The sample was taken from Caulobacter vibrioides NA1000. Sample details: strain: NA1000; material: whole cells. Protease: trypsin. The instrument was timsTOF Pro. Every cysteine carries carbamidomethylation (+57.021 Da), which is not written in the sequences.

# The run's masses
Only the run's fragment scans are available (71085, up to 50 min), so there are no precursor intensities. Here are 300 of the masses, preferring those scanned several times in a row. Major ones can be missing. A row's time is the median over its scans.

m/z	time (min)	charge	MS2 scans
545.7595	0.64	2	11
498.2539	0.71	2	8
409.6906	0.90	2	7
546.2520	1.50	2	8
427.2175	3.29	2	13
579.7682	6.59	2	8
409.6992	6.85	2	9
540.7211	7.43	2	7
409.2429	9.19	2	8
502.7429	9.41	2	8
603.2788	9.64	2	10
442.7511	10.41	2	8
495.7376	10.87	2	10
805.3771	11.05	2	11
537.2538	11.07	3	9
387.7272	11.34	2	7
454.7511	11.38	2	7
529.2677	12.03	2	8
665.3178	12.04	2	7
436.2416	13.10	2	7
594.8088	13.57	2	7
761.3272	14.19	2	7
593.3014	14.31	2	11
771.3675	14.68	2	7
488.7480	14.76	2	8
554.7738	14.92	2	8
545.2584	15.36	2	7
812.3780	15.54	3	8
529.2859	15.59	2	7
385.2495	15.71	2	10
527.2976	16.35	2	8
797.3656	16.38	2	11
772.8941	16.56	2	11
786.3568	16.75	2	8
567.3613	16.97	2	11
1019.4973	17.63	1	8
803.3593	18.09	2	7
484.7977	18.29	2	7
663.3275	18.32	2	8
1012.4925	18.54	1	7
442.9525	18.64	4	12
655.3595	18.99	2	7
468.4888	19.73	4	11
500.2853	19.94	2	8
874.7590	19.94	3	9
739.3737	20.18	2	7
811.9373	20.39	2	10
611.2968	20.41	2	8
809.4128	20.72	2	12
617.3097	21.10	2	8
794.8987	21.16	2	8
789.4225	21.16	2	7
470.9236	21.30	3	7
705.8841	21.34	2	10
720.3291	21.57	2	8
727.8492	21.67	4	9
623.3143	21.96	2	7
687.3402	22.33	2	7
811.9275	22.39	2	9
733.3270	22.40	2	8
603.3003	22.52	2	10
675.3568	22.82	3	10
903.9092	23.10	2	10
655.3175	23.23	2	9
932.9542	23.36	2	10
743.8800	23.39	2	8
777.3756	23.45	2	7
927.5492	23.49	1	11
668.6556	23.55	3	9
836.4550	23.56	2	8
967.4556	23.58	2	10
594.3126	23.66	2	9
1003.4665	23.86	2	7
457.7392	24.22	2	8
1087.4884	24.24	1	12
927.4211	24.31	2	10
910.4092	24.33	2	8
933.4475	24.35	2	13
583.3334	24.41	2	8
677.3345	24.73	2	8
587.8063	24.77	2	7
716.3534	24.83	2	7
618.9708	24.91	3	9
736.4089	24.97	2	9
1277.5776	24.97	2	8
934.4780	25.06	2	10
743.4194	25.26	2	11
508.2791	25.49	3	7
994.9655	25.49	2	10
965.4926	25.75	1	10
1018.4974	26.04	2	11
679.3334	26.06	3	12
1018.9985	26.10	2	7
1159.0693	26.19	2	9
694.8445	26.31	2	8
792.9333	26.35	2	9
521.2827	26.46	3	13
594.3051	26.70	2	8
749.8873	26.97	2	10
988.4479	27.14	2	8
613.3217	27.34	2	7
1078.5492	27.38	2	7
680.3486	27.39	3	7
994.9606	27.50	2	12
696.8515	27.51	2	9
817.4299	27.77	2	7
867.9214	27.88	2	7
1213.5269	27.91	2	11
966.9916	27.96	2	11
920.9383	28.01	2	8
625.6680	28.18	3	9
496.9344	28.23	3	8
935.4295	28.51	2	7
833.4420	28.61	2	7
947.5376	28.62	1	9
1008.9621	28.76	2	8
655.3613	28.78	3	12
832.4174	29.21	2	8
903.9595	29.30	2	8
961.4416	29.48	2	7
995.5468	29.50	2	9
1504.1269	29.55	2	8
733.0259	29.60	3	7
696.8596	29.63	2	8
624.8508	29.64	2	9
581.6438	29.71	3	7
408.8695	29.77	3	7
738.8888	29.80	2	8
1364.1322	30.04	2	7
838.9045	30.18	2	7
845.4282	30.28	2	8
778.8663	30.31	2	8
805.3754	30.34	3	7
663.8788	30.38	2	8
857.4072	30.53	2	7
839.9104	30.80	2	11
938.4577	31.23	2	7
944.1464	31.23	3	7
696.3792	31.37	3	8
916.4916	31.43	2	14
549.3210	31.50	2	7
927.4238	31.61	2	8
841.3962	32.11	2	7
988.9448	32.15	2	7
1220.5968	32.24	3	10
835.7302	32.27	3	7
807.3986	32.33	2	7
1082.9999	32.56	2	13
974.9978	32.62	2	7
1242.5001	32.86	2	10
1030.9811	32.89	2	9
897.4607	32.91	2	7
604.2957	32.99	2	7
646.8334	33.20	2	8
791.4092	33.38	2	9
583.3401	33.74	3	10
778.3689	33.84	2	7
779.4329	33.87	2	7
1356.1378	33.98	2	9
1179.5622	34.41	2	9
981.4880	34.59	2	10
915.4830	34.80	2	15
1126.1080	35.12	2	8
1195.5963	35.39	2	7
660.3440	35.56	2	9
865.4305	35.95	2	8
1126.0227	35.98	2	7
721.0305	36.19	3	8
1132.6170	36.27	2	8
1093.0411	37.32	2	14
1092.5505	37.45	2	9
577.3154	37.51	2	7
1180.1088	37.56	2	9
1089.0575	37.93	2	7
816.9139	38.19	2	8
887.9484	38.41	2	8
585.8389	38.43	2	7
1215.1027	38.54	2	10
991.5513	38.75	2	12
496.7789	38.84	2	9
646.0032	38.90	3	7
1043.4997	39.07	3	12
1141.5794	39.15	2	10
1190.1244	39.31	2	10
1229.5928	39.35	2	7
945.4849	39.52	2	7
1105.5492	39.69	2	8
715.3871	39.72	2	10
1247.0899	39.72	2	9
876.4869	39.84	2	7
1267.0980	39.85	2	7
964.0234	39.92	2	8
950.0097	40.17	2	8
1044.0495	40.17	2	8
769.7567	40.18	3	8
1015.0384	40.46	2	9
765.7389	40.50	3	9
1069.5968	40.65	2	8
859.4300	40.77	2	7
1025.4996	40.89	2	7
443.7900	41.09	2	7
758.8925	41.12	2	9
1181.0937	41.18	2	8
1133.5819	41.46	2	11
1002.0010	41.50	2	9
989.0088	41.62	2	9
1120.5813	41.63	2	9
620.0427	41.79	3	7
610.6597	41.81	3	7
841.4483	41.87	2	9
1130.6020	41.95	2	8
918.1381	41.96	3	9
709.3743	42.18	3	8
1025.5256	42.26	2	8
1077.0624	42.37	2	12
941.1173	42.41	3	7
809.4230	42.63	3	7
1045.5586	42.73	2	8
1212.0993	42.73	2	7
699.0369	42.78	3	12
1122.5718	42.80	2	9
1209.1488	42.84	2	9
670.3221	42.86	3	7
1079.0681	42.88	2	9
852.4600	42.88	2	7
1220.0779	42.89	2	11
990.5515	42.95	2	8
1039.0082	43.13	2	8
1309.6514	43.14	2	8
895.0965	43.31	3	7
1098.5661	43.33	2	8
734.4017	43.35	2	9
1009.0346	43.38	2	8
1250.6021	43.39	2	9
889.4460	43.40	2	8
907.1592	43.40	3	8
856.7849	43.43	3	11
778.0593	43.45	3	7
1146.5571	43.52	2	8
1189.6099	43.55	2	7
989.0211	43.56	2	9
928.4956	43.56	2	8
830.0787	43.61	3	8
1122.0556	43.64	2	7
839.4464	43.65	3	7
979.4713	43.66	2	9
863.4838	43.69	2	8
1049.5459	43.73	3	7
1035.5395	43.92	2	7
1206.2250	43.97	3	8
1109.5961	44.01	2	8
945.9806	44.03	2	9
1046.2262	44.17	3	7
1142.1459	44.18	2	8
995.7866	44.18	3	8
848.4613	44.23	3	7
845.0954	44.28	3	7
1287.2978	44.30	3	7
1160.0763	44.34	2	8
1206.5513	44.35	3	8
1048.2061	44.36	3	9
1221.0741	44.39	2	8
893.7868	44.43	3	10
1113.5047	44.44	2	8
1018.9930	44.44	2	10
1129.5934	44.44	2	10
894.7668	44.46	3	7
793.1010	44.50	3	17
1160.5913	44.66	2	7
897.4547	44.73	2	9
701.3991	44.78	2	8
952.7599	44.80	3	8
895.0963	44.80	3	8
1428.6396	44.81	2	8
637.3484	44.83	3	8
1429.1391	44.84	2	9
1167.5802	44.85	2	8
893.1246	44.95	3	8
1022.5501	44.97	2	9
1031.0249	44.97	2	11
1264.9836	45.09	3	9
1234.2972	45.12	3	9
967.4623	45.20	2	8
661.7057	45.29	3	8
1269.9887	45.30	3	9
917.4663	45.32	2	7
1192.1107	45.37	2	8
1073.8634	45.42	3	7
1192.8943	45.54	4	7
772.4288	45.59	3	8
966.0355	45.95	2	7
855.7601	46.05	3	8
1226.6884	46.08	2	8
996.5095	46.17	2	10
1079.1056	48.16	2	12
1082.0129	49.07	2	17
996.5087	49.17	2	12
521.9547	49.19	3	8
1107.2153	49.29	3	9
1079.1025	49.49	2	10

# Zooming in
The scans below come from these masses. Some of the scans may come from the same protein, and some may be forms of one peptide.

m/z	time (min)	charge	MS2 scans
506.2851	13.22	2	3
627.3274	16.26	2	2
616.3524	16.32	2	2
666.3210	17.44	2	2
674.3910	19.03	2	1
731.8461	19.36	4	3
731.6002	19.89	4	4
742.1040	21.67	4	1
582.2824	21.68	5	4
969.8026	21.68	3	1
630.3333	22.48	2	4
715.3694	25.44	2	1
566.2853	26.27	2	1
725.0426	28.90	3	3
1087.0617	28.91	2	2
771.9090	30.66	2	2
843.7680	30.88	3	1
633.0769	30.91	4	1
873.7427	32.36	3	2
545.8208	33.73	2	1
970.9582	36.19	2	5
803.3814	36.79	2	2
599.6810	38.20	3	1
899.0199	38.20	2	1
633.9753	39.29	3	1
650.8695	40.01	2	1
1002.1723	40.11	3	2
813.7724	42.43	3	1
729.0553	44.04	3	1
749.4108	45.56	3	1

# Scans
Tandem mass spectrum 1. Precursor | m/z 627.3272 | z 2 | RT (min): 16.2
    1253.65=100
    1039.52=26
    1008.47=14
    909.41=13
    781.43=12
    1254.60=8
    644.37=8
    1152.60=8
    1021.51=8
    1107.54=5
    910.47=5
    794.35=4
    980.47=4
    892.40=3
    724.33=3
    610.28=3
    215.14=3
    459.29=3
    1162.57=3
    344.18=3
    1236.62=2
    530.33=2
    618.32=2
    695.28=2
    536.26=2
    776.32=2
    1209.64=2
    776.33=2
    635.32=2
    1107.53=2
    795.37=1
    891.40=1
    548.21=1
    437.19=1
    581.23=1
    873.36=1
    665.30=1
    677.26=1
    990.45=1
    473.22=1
Putative IDs:
1) TLEEHNANVVK (high, 99%)
Peak annotations: 1253.65: precursor, 1039.52: y9, 1008.47: b9, 909.41: b8, 781.43: y7, 644.37: y6, 1152.60: y10, 1021.51: y9-H2O, 1107.54: b10, 910.47: y8, 980.47: a9, 724.33: b6, 610.28: b5, 215.14: b2, 459.29: y4, 344.18: b3, 530.33: y5, 618.32: precursor-H2O(2+), 891.40: b8-H2O, 990.45: b9-H2O, 473.22: b4

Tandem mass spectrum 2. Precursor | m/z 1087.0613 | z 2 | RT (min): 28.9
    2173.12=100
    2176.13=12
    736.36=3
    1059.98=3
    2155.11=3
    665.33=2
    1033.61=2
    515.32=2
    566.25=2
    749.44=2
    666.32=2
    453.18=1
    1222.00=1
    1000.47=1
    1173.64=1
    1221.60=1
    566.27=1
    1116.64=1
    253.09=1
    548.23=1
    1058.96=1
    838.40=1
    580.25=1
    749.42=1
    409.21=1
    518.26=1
Putative IDs:
1) HDAEIVATYGPAAQPHAVAVR (fairly high, 90%)
Peak annotations: 2173.12: precursor, 736.36: b7, 665.33: b6, 515.32: y5, 566.25: b5, 749.44: y7, 453.18: b4, 1000.47: b9, 1173.64: y12, 1116.64: y11, 253.09: b2

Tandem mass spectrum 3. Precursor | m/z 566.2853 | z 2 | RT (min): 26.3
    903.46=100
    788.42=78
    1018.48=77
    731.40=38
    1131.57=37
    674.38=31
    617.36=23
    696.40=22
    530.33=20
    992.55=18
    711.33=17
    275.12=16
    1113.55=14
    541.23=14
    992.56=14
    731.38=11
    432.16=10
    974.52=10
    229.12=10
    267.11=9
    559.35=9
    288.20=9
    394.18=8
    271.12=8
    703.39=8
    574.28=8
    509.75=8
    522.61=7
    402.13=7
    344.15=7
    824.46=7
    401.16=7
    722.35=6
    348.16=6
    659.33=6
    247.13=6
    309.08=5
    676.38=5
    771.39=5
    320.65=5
Putative IDs:
1) LDDGGGSELIR (high, 99%)
Peak annotations: 903.46: y9, 788.42: y8, 1018.48: y10, 731.40: y7, 1131.57: precursor, 674.38: y6, 617.36: y5, 530.33: y4, 229.12: b2, 288.20: y2, 509.75: y10(2+), 344.15: b3, 771.39: y8-NH3

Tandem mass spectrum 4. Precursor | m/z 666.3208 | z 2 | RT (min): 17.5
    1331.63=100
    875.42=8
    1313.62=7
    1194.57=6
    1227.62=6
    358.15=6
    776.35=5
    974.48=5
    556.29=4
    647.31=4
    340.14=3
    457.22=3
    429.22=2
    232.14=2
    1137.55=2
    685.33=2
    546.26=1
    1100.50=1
Putative IDs:
1) HGYVVETAQDGR (high, 99%)
Peak annotations: 1331.63: precursor, 875.42: y8, 1194.57: y11, 358.15: b3, 776.35: y7, 974.48: y9, 556.29: b5, 647.31: y6, 340.14: b3-H2O, 457.22: b4, 429.22: a4, 232.14: y2, 1137.55: y10, 685.33: b6, 546.26: y5, 1100.50: b10

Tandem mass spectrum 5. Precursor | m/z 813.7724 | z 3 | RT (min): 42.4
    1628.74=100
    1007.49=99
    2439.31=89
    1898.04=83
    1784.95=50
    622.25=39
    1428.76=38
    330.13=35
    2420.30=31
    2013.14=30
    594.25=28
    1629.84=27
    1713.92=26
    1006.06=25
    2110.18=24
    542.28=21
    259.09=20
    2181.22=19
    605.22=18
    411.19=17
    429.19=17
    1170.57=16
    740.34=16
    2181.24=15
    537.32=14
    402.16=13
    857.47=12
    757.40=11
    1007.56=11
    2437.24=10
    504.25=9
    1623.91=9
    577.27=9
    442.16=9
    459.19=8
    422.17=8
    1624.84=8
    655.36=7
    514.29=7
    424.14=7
Putative IDs:
1) EEAVILASIVEKETGLAEERPR (fairly high, 90%)
Peak annotations: 2439.31: precursor, 1898.04: y17, 1784.95: y16, 330.13: b3, 1713.92: y15, 1006.06: y18(2+), 2110.18: y19, 542.28: b5, 259.09: b2, 2181.22: y20, 411.19: b4-H2O, 429.19: b4, 857.47: y15(2+), 757.40: y6, 655.36: b6, 514.29: a5

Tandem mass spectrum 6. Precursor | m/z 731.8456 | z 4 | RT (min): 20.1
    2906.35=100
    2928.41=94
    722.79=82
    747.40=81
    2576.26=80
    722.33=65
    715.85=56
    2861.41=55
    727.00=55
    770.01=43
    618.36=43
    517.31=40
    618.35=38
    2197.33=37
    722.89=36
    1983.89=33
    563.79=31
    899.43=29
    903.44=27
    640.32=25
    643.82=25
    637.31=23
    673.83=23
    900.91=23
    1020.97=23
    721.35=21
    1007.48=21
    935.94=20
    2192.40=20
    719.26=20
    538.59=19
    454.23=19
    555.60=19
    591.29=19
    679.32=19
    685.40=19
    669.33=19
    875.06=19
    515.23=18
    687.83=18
Putative IDs:
1) SM(ox)NNVGRPTRPEAANDAAN(deam)GHETLTGAR (medium, 75%)
2) SM(ox)NNVGRPTRPEAAN(deam)DAANGHETLTGAR (very low, 5%)
The peaks do not settle the modification site.
Peak annotations for the first candidate: 747.40: y7, 2576.26: y25, 715.85: precursor-CH4SO(4+), 618.36: y6, 517.31: y5, 1983.89: b19, 899.43: b17(2+), 1020.97: b20(2+), 591.29: y12-NH3(2+), 669.33: b12-H2O(2+)

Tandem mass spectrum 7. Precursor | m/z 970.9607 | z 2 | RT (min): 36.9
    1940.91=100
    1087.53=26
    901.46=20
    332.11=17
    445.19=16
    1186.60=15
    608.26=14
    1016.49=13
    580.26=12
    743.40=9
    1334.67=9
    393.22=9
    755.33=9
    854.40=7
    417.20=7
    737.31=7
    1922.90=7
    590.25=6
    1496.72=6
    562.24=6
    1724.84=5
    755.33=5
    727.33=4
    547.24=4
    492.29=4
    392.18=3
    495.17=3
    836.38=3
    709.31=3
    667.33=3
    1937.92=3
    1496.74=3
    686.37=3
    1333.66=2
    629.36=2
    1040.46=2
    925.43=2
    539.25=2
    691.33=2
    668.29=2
Putative IDs:
1) SEDLYFVADGTGGHVFAR (high, 99%)
Peak annotations: 1940.91: precursor, 1087.53: y11, 901.46: y9, 332.11: b3, 445.19: b4, 1186.60: y12, 608.26: b5, 1016.49: y10, 580.26: a5, 743.40: y7, 393.22: y3, 755.33: b6, 854.40: b7, 417.20: a4, 737.31: b6-H2O, 590.25: b5-H2O, 1496.72: y14, 1724.84: y16, 727.33: a6, 492.29: y4, 392.18: internal DLY, 836.38: b7-H2O, 667.33: y13(2+), 686.37: y6, 1333.66: y13, 629.36: y5, 1040.46: b9, 925.43: b8, 539.25: internal DLYF

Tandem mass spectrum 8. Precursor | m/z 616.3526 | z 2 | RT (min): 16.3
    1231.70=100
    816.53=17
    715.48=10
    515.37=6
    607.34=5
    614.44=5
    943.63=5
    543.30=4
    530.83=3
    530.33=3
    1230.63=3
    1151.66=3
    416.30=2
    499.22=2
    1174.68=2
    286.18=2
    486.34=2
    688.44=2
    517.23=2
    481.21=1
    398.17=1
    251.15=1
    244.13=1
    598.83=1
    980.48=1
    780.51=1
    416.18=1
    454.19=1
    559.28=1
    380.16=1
Putative IDs:
1) GDDKTTVVLRK (fairly high, 90%)
2) DGDKTTVVLRK (very low, 10%)
More than one peptide fits the precursor and some of the fragments.
Peak annotations for the first candidate: 1231.70: precursor, 816.53: y7, 715.48: y6, 515.37: y4, 607.34: precursor-H2O(2+), 614.44: y5, 543.30: b10(2+), 530.83: y9(2+) iso1, 530.33: y9(2+), 416.30: y3, 499.22: b5-H2O, 1174.68: y10, 286.18: y2-NH3, 517.23: b5, 398.17: b4-H2O, 416.18: b4

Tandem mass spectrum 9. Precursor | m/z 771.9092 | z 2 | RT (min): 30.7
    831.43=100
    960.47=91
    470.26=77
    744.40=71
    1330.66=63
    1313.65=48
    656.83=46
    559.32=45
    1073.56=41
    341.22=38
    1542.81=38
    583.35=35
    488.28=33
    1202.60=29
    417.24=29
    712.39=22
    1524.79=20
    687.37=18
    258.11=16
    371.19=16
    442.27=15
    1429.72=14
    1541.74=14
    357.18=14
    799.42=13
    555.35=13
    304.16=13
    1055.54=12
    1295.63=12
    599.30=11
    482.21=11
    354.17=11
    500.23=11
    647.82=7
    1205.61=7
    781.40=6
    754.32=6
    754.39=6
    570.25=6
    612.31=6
Putative IDs:
1) IVQELESGQAALER (high, 99%)
Peak annotations: 831.43: y8, 960.47: y9, 470.26: b4, 744.40: y7, 1330.66: y12, 656.83: y12-H2O(2+), 559.32: y5, 1073.56: y10, 341.22: b3, 1542.81: precursor, 583.35: b5, 488.28: y4, 1202.60: y11, 417.24: y3, 712.39: b6, 687.37: y6, 258.11: internal QE, 371.19: internal QEL, 442.27: a4, 1429.72: y13, 357.18: internal VQE, 799.42: b7, 555.35: a5, 304.16: y2, 1055.54: b10, 500.23: internal QELE, 781.40: b7-H2O

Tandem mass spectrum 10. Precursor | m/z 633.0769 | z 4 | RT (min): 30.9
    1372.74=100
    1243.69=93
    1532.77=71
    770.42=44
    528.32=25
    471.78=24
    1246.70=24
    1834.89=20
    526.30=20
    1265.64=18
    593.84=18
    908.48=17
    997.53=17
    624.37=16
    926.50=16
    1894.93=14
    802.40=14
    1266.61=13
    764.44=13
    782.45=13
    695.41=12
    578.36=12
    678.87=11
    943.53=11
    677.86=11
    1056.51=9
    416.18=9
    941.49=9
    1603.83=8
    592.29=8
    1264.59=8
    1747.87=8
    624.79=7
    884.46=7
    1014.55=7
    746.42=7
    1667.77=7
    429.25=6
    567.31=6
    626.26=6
Putative IDs:
1) KPVLEGASGSACEGMLSGRPTVVAR (fairly high, 90%)
Peak annotations: 1372.74: y13, 1243.69: y12, 1532.77: y14, 528.32: y10(2+), 471.78: y9(2+), 1834.89: y18, 593.84: y11(2+), 908.48: b10-H2O, 997.53: b11, 624.37: b6, 926.50: b10, 802.40: y15(2+), 782.45: b8, 695.41: b7, 677.86: y13-H2O(2+), 1603.83: y15, 1747.87: y17, 567.31: internal PVLEGA

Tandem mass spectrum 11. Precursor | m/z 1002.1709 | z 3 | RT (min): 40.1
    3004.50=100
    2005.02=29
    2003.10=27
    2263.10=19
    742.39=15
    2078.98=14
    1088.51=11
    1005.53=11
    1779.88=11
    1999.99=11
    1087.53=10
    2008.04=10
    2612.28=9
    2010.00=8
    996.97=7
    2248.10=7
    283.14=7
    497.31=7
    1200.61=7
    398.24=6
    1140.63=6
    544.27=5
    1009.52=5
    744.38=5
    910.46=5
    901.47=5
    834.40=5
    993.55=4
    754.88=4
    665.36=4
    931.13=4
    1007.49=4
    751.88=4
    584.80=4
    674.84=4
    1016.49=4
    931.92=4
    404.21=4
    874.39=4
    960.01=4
Against scan 7, this peptide measures about 1063.58 Da heavier. Shared peaks include scan 7's y9, y10 and y11.
Putative IDs:
1) AALAAVMNPPKSEDLYFVADGTGGHVFAR (fairly high, 90%)
Peak annotations: 3004.50: precursor, 2263.10: y21, 742.39: b8, 1087.53: y11, 2612.28: b26, 497.31: b6, 398.24: b5, 544.27: y11(2+), 901.47: y9, 584.80: y12-H2O(2+), 1016.49: y10

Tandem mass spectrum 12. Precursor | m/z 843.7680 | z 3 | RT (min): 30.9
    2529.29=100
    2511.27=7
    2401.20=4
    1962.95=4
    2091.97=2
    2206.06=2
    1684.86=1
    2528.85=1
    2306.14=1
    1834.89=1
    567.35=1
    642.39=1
Putative IDs:
1) KPVLEGASGSACEGMLSGRPTVVAR (low, 60%)
Peak annotations: 2529.29: precursor, 2401.20: y24, 1962.95: y20, 1834.89: y18, 567.35: b5, 642.39: y6

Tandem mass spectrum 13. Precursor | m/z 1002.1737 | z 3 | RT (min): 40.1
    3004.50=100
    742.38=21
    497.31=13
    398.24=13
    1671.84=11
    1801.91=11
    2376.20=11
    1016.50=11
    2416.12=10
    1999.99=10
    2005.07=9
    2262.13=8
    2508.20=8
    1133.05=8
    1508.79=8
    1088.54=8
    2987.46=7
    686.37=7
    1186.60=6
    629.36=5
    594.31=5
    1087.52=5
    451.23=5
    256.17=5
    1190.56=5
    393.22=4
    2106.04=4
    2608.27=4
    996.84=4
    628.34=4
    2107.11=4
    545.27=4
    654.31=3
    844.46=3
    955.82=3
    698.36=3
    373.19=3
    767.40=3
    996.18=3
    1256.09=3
Same precursor as scan 11 and at about the same time. Shared peaks include scan 11's b5, b6, b8, y10 and y11.
Putative IDs:
1) AALAAVMNPPKSEDLYFVADGTGGHVFAR (high, 99%)
Peak annotations: 3004.50: precursor, 742.38: b8, 497.31: b6, 398.24: b5, 1671.84: b16, 1801.91: b17-NH3, 1016.50: y10, 2262.13: b22, 2508.20: y23, 1508.79: b15, 686.37: y6, 1186.60: y12, 629.36: y5, 1087.52: y11, 451.23: y9(2+), 256.17: b3, 393.22: y3, 654.31: internal PPKSED, 698.36: b14(2+), 373.19: internal AAVM, 996.18: precursor-H2O(3+)

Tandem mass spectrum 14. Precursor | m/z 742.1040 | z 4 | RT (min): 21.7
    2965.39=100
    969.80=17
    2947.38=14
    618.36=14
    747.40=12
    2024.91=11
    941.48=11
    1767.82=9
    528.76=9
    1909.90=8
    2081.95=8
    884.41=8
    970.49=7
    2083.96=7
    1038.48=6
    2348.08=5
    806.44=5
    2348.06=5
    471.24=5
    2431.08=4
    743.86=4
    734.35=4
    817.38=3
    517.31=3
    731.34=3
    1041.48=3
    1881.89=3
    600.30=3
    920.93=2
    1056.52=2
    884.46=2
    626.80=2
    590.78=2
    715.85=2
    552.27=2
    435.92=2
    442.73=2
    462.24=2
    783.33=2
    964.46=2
Putative IDs:
1) (ac)-SM(ox)NNVGRPTRPEAANDAANGHETLTGAR (low, 60%)
Peak annotations: 2965.39: precursor, 618.36: y6, 747.40: y7, 2024.91: b19, 941.48: y9, 2081.95: b20, 1038.48: y10-NH3, 2348.06: b22, 471.24: y9(2+), 2431.08: b23-H2O, 817.38: b7, 517.31: y5, 1041.48: b20(2+), 884.46: y8, 590.78: y12-NH3(2+), 442.73: y8(2+), 462.24: y9-H2O(2+)

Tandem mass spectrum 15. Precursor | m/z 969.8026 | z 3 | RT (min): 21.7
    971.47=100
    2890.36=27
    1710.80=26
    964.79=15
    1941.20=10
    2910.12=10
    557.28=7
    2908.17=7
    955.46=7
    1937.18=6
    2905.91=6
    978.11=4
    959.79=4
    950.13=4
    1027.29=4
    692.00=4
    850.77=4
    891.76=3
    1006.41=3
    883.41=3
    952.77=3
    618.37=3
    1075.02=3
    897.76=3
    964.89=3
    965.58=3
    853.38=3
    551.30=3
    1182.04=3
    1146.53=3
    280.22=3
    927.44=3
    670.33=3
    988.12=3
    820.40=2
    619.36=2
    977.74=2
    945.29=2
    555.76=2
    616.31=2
Putative IDs:
1) SMNNVGRPTRPEAANDAANGHETLTGAR (low, 60%)
Peak annotations: 1710.80: b16, 557.28: b10(2+), 1075.02: y21(2+), 670.33: b12(2+)

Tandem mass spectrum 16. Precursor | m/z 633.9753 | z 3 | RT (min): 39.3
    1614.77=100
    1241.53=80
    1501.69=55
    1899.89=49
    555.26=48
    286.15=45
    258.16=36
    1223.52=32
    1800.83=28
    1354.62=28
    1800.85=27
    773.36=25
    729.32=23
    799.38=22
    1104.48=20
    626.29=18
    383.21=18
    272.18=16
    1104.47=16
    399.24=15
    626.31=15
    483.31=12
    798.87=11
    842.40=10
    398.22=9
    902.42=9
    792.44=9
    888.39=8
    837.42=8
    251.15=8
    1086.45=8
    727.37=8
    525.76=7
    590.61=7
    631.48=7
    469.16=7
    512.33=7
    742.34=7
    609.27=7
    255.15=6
Putative IDs:
1) VWLFLHTDDFAGDHAR (high, 99%)
Peak annotations: 1614.77: y14, 1241.53: y11, 1501.69: y13, 555.26: y5, 286.15: b2, 258.16: a2, 1223.52: y11-H2O, 1354.62: y12, 1800.85: y15, 773.36: y7, 799.38: y14-NH3(2+), 626.29: y6, 383.21: y3, 1104.47: y10, 399.24: b3, 798.87: y14-H2O(2+), 398.22: internal FLH, 888.39: y8, 1086.45: y10-H2O, 742.34: y13-H2O(2+), 609.27: y6-NH3

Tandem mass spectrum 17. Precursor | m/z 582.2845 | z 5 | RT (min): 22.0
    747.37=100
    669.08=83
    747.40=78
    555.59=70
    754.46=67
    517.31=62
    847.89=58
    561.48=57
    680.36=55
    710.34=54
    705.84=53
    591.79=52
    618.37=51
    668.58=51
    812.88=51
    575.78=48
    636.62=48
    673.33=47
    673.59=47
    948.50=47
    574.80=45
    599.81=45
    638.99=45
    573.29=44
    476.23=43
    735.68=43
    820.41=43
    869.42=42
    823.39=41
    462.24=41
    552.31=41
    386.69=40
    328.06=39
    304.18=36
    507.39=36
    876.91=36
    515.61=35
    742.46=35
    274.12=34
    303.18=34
Putative IDs:
1) SMNNVGRPTRPEAANDAANGHETLTGAR (low, 60%)
Peak annotations: 747.40: y7, 517.31: y5, 705.84: b13(2+), 618.37: y6, 476.23: y14(3+), 462.24: y9-H2O(2+), 303.18: y3

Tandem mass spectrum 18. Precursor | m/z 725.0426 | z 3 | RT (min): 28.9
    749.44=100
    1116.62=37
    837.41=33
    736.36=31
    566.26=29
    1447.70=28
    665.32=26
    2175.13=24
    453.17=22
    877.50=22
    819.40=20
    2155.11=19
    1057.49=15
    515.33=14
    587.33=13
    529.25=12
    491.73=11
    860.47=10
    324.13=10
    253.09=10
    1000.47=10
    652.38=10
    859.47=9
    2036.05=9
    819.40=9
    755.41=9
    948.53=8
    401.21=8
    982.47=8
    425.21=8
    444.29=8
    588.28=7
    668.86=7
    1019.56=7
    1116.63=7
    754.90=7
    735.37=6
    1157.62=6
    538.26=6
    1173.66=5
The same neutral mass as scan 2, in a different charge state and at about the same time. Recurring here: that scan's b4, b5, b6, b7, b9, y5, y7 and y11.
Putative IDs:
1) HDAEIVATYGPAAQPHAVAVR (high, 99%)
Peak annotations: 749.44: y7, 1116.62: y11, 837.41: b8, 736.36: b7, 566.26: b5, 665.32: b6, 453.17: b4, 877.50: y8, 819.40: b8-H2O, 1057.49: b10, 515.33: y5, 587.33: y12(2+), 529.25: b10(2+), 491.73: b9-H2O(2+), 860.47: y8-NH3, 324.13: b3, 253.09: b2, 1000.47: b9, 652.38: y6, 2036.05: y20, 755.41: y15(2+) iso1, 948.53: y9, 982.47: b9-H2O, 444.29: y4, 668.86: y13(2+), 1019.56: y10, 754.90: y15(2+), 538.26: a5

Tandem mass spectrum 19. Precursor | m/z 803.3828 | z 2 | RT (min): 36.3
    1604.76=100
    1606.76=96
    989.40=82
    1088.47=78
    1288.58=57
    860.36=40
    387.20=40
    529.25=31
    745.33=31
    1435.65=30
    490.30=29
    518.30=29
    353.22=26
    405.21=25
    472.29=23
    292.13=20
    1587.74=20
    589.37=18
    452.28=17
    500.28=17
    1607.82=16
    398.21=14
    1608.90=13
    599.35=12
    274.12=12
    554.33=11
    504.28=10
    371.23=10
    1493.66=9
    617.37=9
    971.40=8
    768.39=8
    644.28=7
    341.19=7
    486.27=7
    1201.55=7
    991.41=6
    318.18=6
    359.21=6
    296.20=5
Putative IDs:
1) LGFSLVEDTDMGHGK (high, 99%)
Peak annotations: 989.40: y9, 1088.47: y10, 1288.58: y12, 860.36: y8, 387.20: b4-H2O, 529.25: y5, 745.33: y7, 1435.65: y13, 490.30: a5, 518.30: b5, 405.21: b4, 292.13: internal GFS, 589.37: a6, 500.28: b5-H2O, 398.21: y4, 599.35: b6-H2O, 617.37: b6, 971.40: y9-H2O, 644.28: y6, 341.19: y3, 1201.55: y11, 318.18: b3

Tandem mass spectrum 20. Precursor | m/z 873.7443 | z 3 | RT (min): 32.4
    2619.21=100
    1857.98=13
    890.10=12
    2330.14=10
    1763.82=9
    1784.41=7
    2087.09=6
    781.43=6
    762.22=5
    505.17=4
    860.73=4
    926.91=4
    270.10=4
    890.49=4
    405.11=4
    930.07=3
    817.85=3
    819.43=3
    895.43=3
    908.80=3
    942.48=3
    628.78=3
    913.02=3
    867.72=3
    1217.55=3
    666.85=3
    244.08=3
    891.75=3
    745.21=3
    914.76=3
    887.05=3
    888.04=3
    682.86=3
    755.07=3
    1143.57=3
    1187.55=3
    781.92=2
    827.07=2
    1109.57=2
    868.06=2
Putative IDs:
1) CEDQNDPAEPLHPTALPVHHWR (low, 60%)
Peak annotations: 2619.21: precursor, 1857.98: y16, 2330.14: y20, 2087.09: y18, 762.22: b6, 405.11: b3, 666.85: y11-H2O(2+), 745.21: b6-NH3, 868.06: precursor-NH3(3+)

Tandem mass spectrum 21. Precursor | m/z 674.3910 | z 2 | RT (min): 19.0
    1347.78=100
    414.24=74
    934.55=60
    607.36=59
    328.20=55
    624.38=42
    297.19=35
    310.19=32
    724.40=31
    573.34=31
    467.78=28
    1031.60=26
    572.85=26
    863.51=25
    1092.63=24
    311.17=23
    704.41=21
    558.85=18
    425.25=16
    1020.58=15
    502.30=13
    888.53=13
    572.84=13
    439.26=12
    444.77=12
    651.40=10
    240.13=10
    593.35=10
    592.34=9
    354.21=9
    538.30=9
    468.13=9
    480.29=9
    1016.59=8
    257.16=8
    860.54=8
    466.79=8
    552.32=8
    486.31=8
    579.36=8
Putative IDs:
1) AGKAPAKPAAAPLAGG (high, 99%)
Peak annotations: 1347.78: precursor, 414.24: y5, 934.55: b11, 607.36: b7-NH3, 328.20: b4, 624.38: b7, 297.19: internal KAP, 310.19: b4-H2O, 724.40: y9, 467.78: b11(2+), 1031.60: b12, 572.85: b13(2+), 863.51: b10, 311.17: b4-NH3, 704.41: b8-NH3, 425.25: b5, 1020.58: y12, 240.13: b3-NH3, 354.21: internal GKAP, 257.16: b3

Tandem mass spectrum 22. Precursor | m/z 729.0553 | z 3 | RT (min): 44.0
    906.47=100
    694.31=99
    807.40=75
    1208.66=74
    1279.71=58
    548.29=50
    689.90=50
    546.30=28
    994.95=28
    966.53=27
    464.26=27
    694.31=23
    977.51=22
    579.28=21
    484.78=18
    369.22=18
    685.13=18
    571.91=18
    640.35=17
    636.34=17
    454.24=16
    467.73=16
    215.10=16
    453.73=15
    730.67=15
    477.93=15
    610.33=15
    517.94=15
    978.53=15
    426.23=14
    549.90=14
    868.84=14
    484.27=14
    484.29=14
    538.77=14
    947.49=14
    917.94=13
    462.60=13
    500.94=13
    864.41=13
Putative IDs:
1) EALRQPSLAELAVLDDAAFR (fairly high, 90%)
Peak annotations: 906.47: y8, 694.31: y6, 807.40: y7, 1208.66: b11, 1279.71: b12, 548.29: b10(2+), 689.90: b13(2+), 966.53: b9, 464.26: y4, 977.51: y9, 579.28: y5, 640.35: b12(2+), 454.24: y8(2+) iso1, 453.73: y8(2+), 610.33: y11(2+), 426.23: internal QPSL

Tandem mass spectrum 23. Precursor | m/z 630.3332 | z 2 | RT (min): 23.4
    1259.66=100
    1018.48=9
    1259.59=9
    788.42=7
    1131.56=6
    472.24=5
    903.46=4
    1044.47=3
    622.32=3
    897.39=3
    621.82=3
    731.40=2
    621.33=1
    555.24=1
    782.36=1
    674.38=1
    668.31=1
Relative to scan 3, the neutral mass is about 128.10 Da heavier. The peaks in common include scan 3's y6, y7, y8, y9 and y10. Moved by the same mass: scan 3's b3 to 472.24 (b4 here).
Putative IDs:
1) KLDDGGGSELIR (high, 99%)
Peak annotations: 1259.66: precursor, 1018.48: y10, 788.42: y8, 1131.56: y11, 472.24: b4, 903.46: y9, 622.32: precursor-NH3(2+) iso1, 621.82: precursor-NH3(2+), 731.40: y7, 621.33: precursor-H2O(2+), 674.38: y6

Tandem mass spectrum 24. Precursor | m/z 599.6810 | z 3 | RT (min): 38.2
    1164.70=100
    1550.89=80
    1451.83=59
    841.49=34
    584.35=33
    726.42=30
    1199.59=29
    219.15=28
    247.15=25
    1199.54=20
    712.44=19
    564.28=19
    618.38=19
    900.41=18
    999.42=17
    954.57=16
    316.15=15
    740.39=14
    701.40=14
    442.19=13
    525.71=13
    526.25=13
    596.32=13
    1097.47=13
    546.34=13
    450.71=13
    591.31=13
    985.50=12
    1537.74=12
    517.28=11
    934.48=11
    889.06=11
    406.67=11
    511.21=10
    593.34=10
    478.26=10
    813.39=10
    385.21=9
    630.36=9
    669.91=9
Putative IDs:
1) VFVDTAPLLEKPLAQR (high, 99%)
Peak annotations: 1164.70: y10, 1550.89: y14, 1451.83: y13, 841.49: y7, 584.35: y5, 726.42: y13(2+), 219.15: a2, 247.15: b2, 712.44: y6, 618.38: y11(2+), 954.57: y8, 316.15: internal VDT

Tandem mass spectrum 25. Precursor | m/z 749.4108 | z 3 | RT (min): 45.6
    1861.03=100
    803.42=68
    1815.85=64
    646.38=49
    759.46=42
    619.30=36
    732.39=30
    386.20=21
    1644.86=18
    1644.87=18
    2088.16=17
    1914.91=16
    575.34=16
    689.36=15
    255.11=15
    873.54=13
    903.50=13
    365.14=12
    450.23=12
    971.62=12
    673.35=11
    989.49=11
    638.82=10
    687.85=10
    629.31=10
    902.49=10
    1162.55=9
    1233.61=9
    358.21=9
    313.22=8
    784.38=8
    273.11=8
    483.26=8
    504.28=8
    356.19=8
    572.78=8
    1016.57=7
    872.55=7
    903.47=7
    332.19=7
Putative IDs:
1) ASNLPFSTKEEAVILASIVEK (fairly high, 90%)
Peak annotations: 1861.03: y17, 646.38: y6, 759.46: y7, 386.20: b4, 2088.16: y19, 575.34: y5, 255.11: b3-H2O, 971.62: y9, 687.85: b13(2+), 629.31: b12-H2O(2+), 358.21: a4, 483.26: b5, 872.55: y8

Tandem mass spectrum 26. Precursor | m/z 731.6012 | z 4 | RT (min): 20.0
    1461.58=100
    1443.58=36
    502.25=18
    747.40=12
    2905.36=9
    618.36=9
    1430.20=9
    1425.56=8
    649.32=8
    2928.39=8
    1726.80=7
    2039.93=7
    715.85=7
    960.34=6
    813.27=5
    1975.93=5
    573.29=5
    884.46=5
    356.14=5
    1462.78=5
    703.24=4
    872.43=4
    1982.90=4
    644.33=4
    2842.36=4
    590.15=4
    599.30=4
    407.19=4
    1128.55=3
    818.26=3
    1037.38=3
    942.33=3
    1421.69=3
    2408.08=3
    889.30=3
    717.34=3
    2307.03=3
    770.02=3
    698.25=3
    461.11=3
Putative IDs:
1) SM(ox)NNVGRPTRPEAANDAANGHETLTGAR (low, 60%)
Peak annotations: 747.40: y7, 618.36: y6, 1726.80: b16, 2039.93: b20, 1975.93: b20-CH4SO, 884.46: y8, 1982.90: b19, 599.30: y12(2+)

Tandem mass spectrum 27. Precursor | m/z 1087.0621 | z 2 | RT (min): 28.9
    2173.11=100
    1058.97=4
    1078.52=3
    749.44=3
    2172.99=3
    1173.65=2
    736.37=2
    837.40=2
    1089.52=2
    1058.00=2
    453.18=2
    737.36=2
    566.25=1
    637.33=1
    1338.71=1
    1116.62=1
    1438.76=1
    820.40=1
Same precursor as scan 2 and at about the same time. Recurring here: that scan's b4, b5, b7, y7, y11 and y12.
Putative IDs:
1) HDAEIVATYGPAAQPHAVAVR (fairly high, 90%)
Peak annotations: 2173.11: precursor, 749.44: y7, 1173.65: y12, 736.37: b7, 837.40: b8, 453.18: b4, 566.25: b5, 1116.62: y11

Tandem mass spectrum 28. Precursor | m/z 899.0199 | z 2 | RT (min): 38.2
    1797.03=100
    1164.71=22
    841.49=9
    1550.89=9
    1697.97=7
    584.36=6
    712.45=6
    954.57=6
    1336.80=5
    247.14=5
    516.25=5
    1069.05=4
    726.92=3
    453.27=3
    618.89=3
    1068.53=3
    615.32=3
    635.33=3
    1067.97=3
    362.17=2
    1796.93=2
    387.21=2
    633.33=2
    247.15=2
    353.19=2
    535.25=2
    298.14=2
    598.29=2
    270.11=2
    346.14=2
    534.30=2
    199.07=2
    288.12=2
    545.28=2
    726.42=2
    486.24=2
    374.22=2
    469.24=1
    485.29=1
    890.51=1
The same neutral mass as scan 24, at another charge and at about the same time. Recurring here: that scan's b2, y5, y6, y7, y8, y10, y13(2+) and y14.
Putative IDs:
1) VFVDTAPLLEKPLAQR (high, 99%)
Peak annotations: 1797.03: precursor, 1164.71: y10, 841.49: y7, 1550.89: y14, 1697.97: y15, 584.36: y5, 712.45: y6, 954.57: y8, 1336.80: y12, 247.14: b2, 453.27: internal PLLE, 615.32: b6-H2O, 633.33: b6, 270.11: internal DTA-H2O, 288.12: internal DTA, 726.42: y13(2+), 374.22: y3, 890.51: precursor-NH3(2+)

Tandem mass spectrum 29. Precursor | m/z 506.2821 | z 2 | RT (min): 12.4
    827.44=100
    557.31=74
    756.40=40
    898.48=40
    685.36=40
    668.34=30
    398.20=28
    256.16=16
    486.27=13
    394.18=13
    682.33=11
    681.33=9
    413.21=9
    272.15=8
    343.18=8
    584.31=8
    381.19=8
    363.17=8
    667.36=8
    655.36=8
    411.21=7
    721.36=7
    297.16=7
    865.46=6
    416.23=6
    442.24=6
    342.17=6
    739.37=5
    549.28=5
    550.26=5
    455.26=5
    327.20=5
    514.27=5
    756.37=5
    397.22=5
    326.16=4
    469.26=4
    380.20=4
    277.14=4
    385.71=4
Putative IDs:
1) ALAAVMNPPK (fairly high, 85%)
Peak annotations: 827.44: y8, 557.31: b6, 756.40: y7, 685.36: y6, 668.34: y6-NH3, 256.16: b3, 343.18: y6(2+), 865.46: b9, 739.37: y7-NH3, 455.26: y4, 327.20: b4

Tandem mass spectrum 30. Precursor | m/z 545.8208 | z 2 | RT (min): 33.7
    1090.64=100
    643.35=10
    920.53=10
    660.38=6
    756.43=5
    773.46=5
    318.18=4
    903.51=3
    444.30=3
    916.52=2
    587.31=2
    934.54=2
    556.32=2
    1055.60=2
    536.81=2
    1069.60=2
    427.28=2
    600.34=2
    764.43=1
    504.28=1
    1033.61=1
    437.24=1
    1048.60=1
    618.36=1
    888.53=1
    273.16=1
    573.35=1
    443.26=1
Putative IDs:
1) GIFLSELRR (high, 99%)
Peak annotations: 1090.64: precursor, 643.35: y5-NH3, 920.53: y7, 660.38: y5, 756.43: y6-NH3, 773.46: y6, 318.18: b3, 903.51: y7-NH3, 444.30: y3, 916.52: b8, 556.32: y4-NH3, 536.81: precursor-H2O(2+), 427.28: y3-NH3, 1033.61: y8, 888.53: a8, 573.35: y4

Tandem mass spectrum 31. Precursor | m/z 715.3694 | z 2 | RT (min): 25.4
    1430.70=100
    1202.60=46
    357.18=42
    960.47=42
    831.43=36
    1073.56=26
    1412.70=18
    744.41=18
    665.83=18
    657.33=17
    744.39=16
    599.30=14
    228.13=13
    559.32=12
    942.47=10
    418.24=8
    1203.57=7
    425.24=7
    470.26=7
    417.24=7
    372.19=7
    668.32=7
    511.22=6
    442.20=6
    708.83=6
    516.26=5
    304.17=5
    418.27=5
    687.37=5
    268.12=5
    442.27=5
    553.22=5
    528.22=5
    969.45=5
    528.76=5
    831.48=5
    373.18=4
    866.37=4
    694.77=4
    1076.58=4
Compared with scan 9, the neutral mass is about 113.08 Da lighter. Recurring here: that scan's y3, y5, y6, y7, y8, y9, y10 and y11. Shifted by that mass: that scan's b3 to 228.13 (b2 here), b4 to 357.18 (b3 here), b5 to 470.26 (b4 here), b6 to 599.30 (b5 here), b10 to 942.47 (b9 here).
Putative IDs:
1) VQELESGQAALER (high, 99%)
Peak annotations: 1202.60: y11, 357.18: b3, 960.47: y9, 831.43: y8, 1073.56: y10, 744.41: y7, 665.83: y12(2+), 657.33: y12-NH3(2+), 599.30: b5, 228.13: b2, 559.32: y5, 942.47: b9, 470.26: b4, 417.24: y3, 668.32: b6-H2O, 304.17: y2, 687.37: y6, 528.76: y10-NH3(2+)

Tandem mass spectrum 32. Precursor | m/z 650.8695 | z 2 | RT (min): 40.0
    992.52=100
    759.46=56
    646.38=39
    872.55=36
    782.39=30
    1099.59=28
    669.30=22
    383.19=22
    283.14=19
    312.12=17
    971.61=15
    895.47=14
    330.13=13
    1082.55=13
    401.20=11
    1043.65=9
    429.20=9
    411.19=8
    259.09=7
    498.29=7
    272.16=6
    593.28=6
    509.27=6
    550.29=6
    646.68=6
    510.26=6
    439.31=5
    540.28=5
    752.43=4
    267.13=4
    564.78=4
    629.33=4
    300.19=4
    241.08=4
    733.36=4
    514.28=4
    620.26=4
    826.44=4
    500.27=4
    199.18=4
Compared with scan 25, the neutral mass is about 945.49 Da lighter. Recurring here: that scan's y6, y7, y8 and y9.
Putative IDs:
1) EEAVILASIVEK (fairly high, 90%)
Peak annotations: 759.46: y7, 646.38: y6, 872.55: y8, 312.12: b3-H2O, 971.61: y9, 330.13: b3, 401.20: a4, 429.20: b4, 411.19: b4-H2O, 259.09: b2, 300.19: internal SIV, 241.08: b2-H2O

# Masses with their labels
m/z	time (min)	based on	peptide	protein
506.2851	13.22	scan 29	ALAAVMNPPK	mltG
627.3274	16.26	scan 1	TLEEHNANVVK	mltG
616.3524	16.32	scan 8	GDDKTTVVLRK	mltG
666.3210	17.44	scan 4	HGYVVETAQDGR	Regulatory protein VirG (A0A0H3C6V8)
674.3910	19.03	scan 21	AGKAPAKPAAAPLAGG	mltG
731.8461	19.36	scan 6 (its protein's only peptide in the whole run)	SM(ox)NNVGRPTRPEAANDAAN(deam)GHETLTGAR (uncertain)	gcvPB, if the peptide is right (rests on one peptide)
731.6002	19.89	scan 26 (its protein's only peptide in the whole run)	SM(ox)NNVGRPTRPEAANDAANGHETLTGAR (uncertain)	gcvPB, if the peptide is right (rests on one peptide)
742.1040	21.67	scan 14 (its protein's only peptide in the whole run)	(ac)-SM(ox)NNVGRPTRPEAANDAANGHETLTGAR (uncertain)	gcvPB, if the peptide is right (rests on one peptide)
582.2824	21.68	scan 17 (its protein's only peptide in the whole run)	SMNNVGRPTRPEAANDAANGHETLTGAR (uncertain)	gcvPB, if the peptide is right (rests on one peptide)
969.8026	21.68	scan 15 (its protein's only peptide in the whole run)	SMNNVGRPTRPEAANDAANGHETLTGAR (uncertain)	gcvPB, if the peptide is right (rests on one peptide)
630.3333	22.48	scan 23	KLDDGGGSELIR	Regulatory protein VirG (A0A0H3C6V8)
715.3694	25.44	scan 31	VQELESGQAALER	xseB
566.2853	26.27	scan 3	LDDGGGSELIR	Regulatory protein VirG (A0A0H3C6V8)
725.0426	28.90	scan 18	HDAEIVATYGPAAQPHAVAVR	GT1 family glyscosyl transferase (A0A0H3C5D1)
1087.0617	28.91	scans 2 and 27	HDAEIVATYGPAAQPHAVAVR	GT1 family glyscosyl transferase (A0A0H3C5D1)
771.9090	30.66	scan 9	IVQELESGQAALER	xseB
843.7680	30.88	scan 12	KPVLEGASGSACEGMLSGRPTVVAR (uncertain)	GT1 family glyscosyl transferase (A0A0H3C5D1), if the peptide is right
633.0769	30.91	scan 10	KPVLEGASGSACEGMLSGRPTVVAR	GT1 family glyscosyl transferase (A0A0H3C5D1)
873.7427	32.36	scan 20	CEDQNDPAEPLHPTALPVHHWR (uncertain)	GT1 family glyscosyl transferase (A0A0H3C5D1), if the peptide is right
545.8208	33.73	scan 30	GIFLSELRR	mltG
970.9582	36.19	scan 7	SEDLYFVADGTGGHVFAR	mltG
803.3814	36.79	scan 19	LGFSLVEDTDMGHGK	Glyoxalase family protein (A0A0H3C868)
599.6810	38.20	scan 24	VFVDTAPLLEKPLAQR	queG
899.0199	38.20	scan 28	VFVDTAPLLEKPLAQR	queG
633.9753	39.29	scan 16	VWLFLHTDDFAGDHAR	Glyoxalase family protein (A0A0H3C868)
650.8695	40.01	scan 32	EEAVILASIVEK	mltG
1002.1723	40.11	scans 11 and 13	AALAAVMNPPKSEDLYFVADGTGGHVFAR	mltG
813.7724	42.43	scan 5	EEAVILASIVEKETGLAEERPR	mltG
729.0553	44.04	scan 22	EALRQPSLAELAVLDDAAFR	queG
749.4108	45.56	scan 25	ASNLPFSTKEEAVILASIVEK	mltG

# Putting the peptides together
- Scans 1, 5, 7, 8, 11, 13, 21, 25, 29, 30 and 32: 10 peptides of Endolytic murein transglycosylase (mltG, A0A0H3C7B6). These scans cover residues 63-73, 208-238, 272-280, 303-342 and 351-366 of its 366 residues.
- Scans 2, 10, 18 and 27: 2 peptides of GT1 family glyscosyl transferase (CCNA_01055, A0A0H3C5D1). These scans cover residues 123-143 and 296-320 of its 434 residues. Scans 12 and 20 may belong here too.
- Scans 3, 4 and 23: 3 peptides of Regulatory protein VirG (CCNA_01240, A0A0H3C6V8). These scans cover residues 42-53 and 226-237 of its 254 residues.
- Scans 9 and 31: 2 peptides of Exodeoxyribonuclease 7 small subunit (xseB, B8GXC6). These scans cover residues 26-39 of its 84 residues.
- Scans 16 and 19: 2 peptides of Glyoxalase family protein (CCNA_02101, A0A0H3C868). These scans cover residues 26-40 and 75-90 of its 128 residues.
- Scans 22, 24 and 28: 2 peptides of Epoxyqueuosine reductase (queG, A0A0H3CD15). These scans cover residues 142-157 and 277-296 of its 376 residues.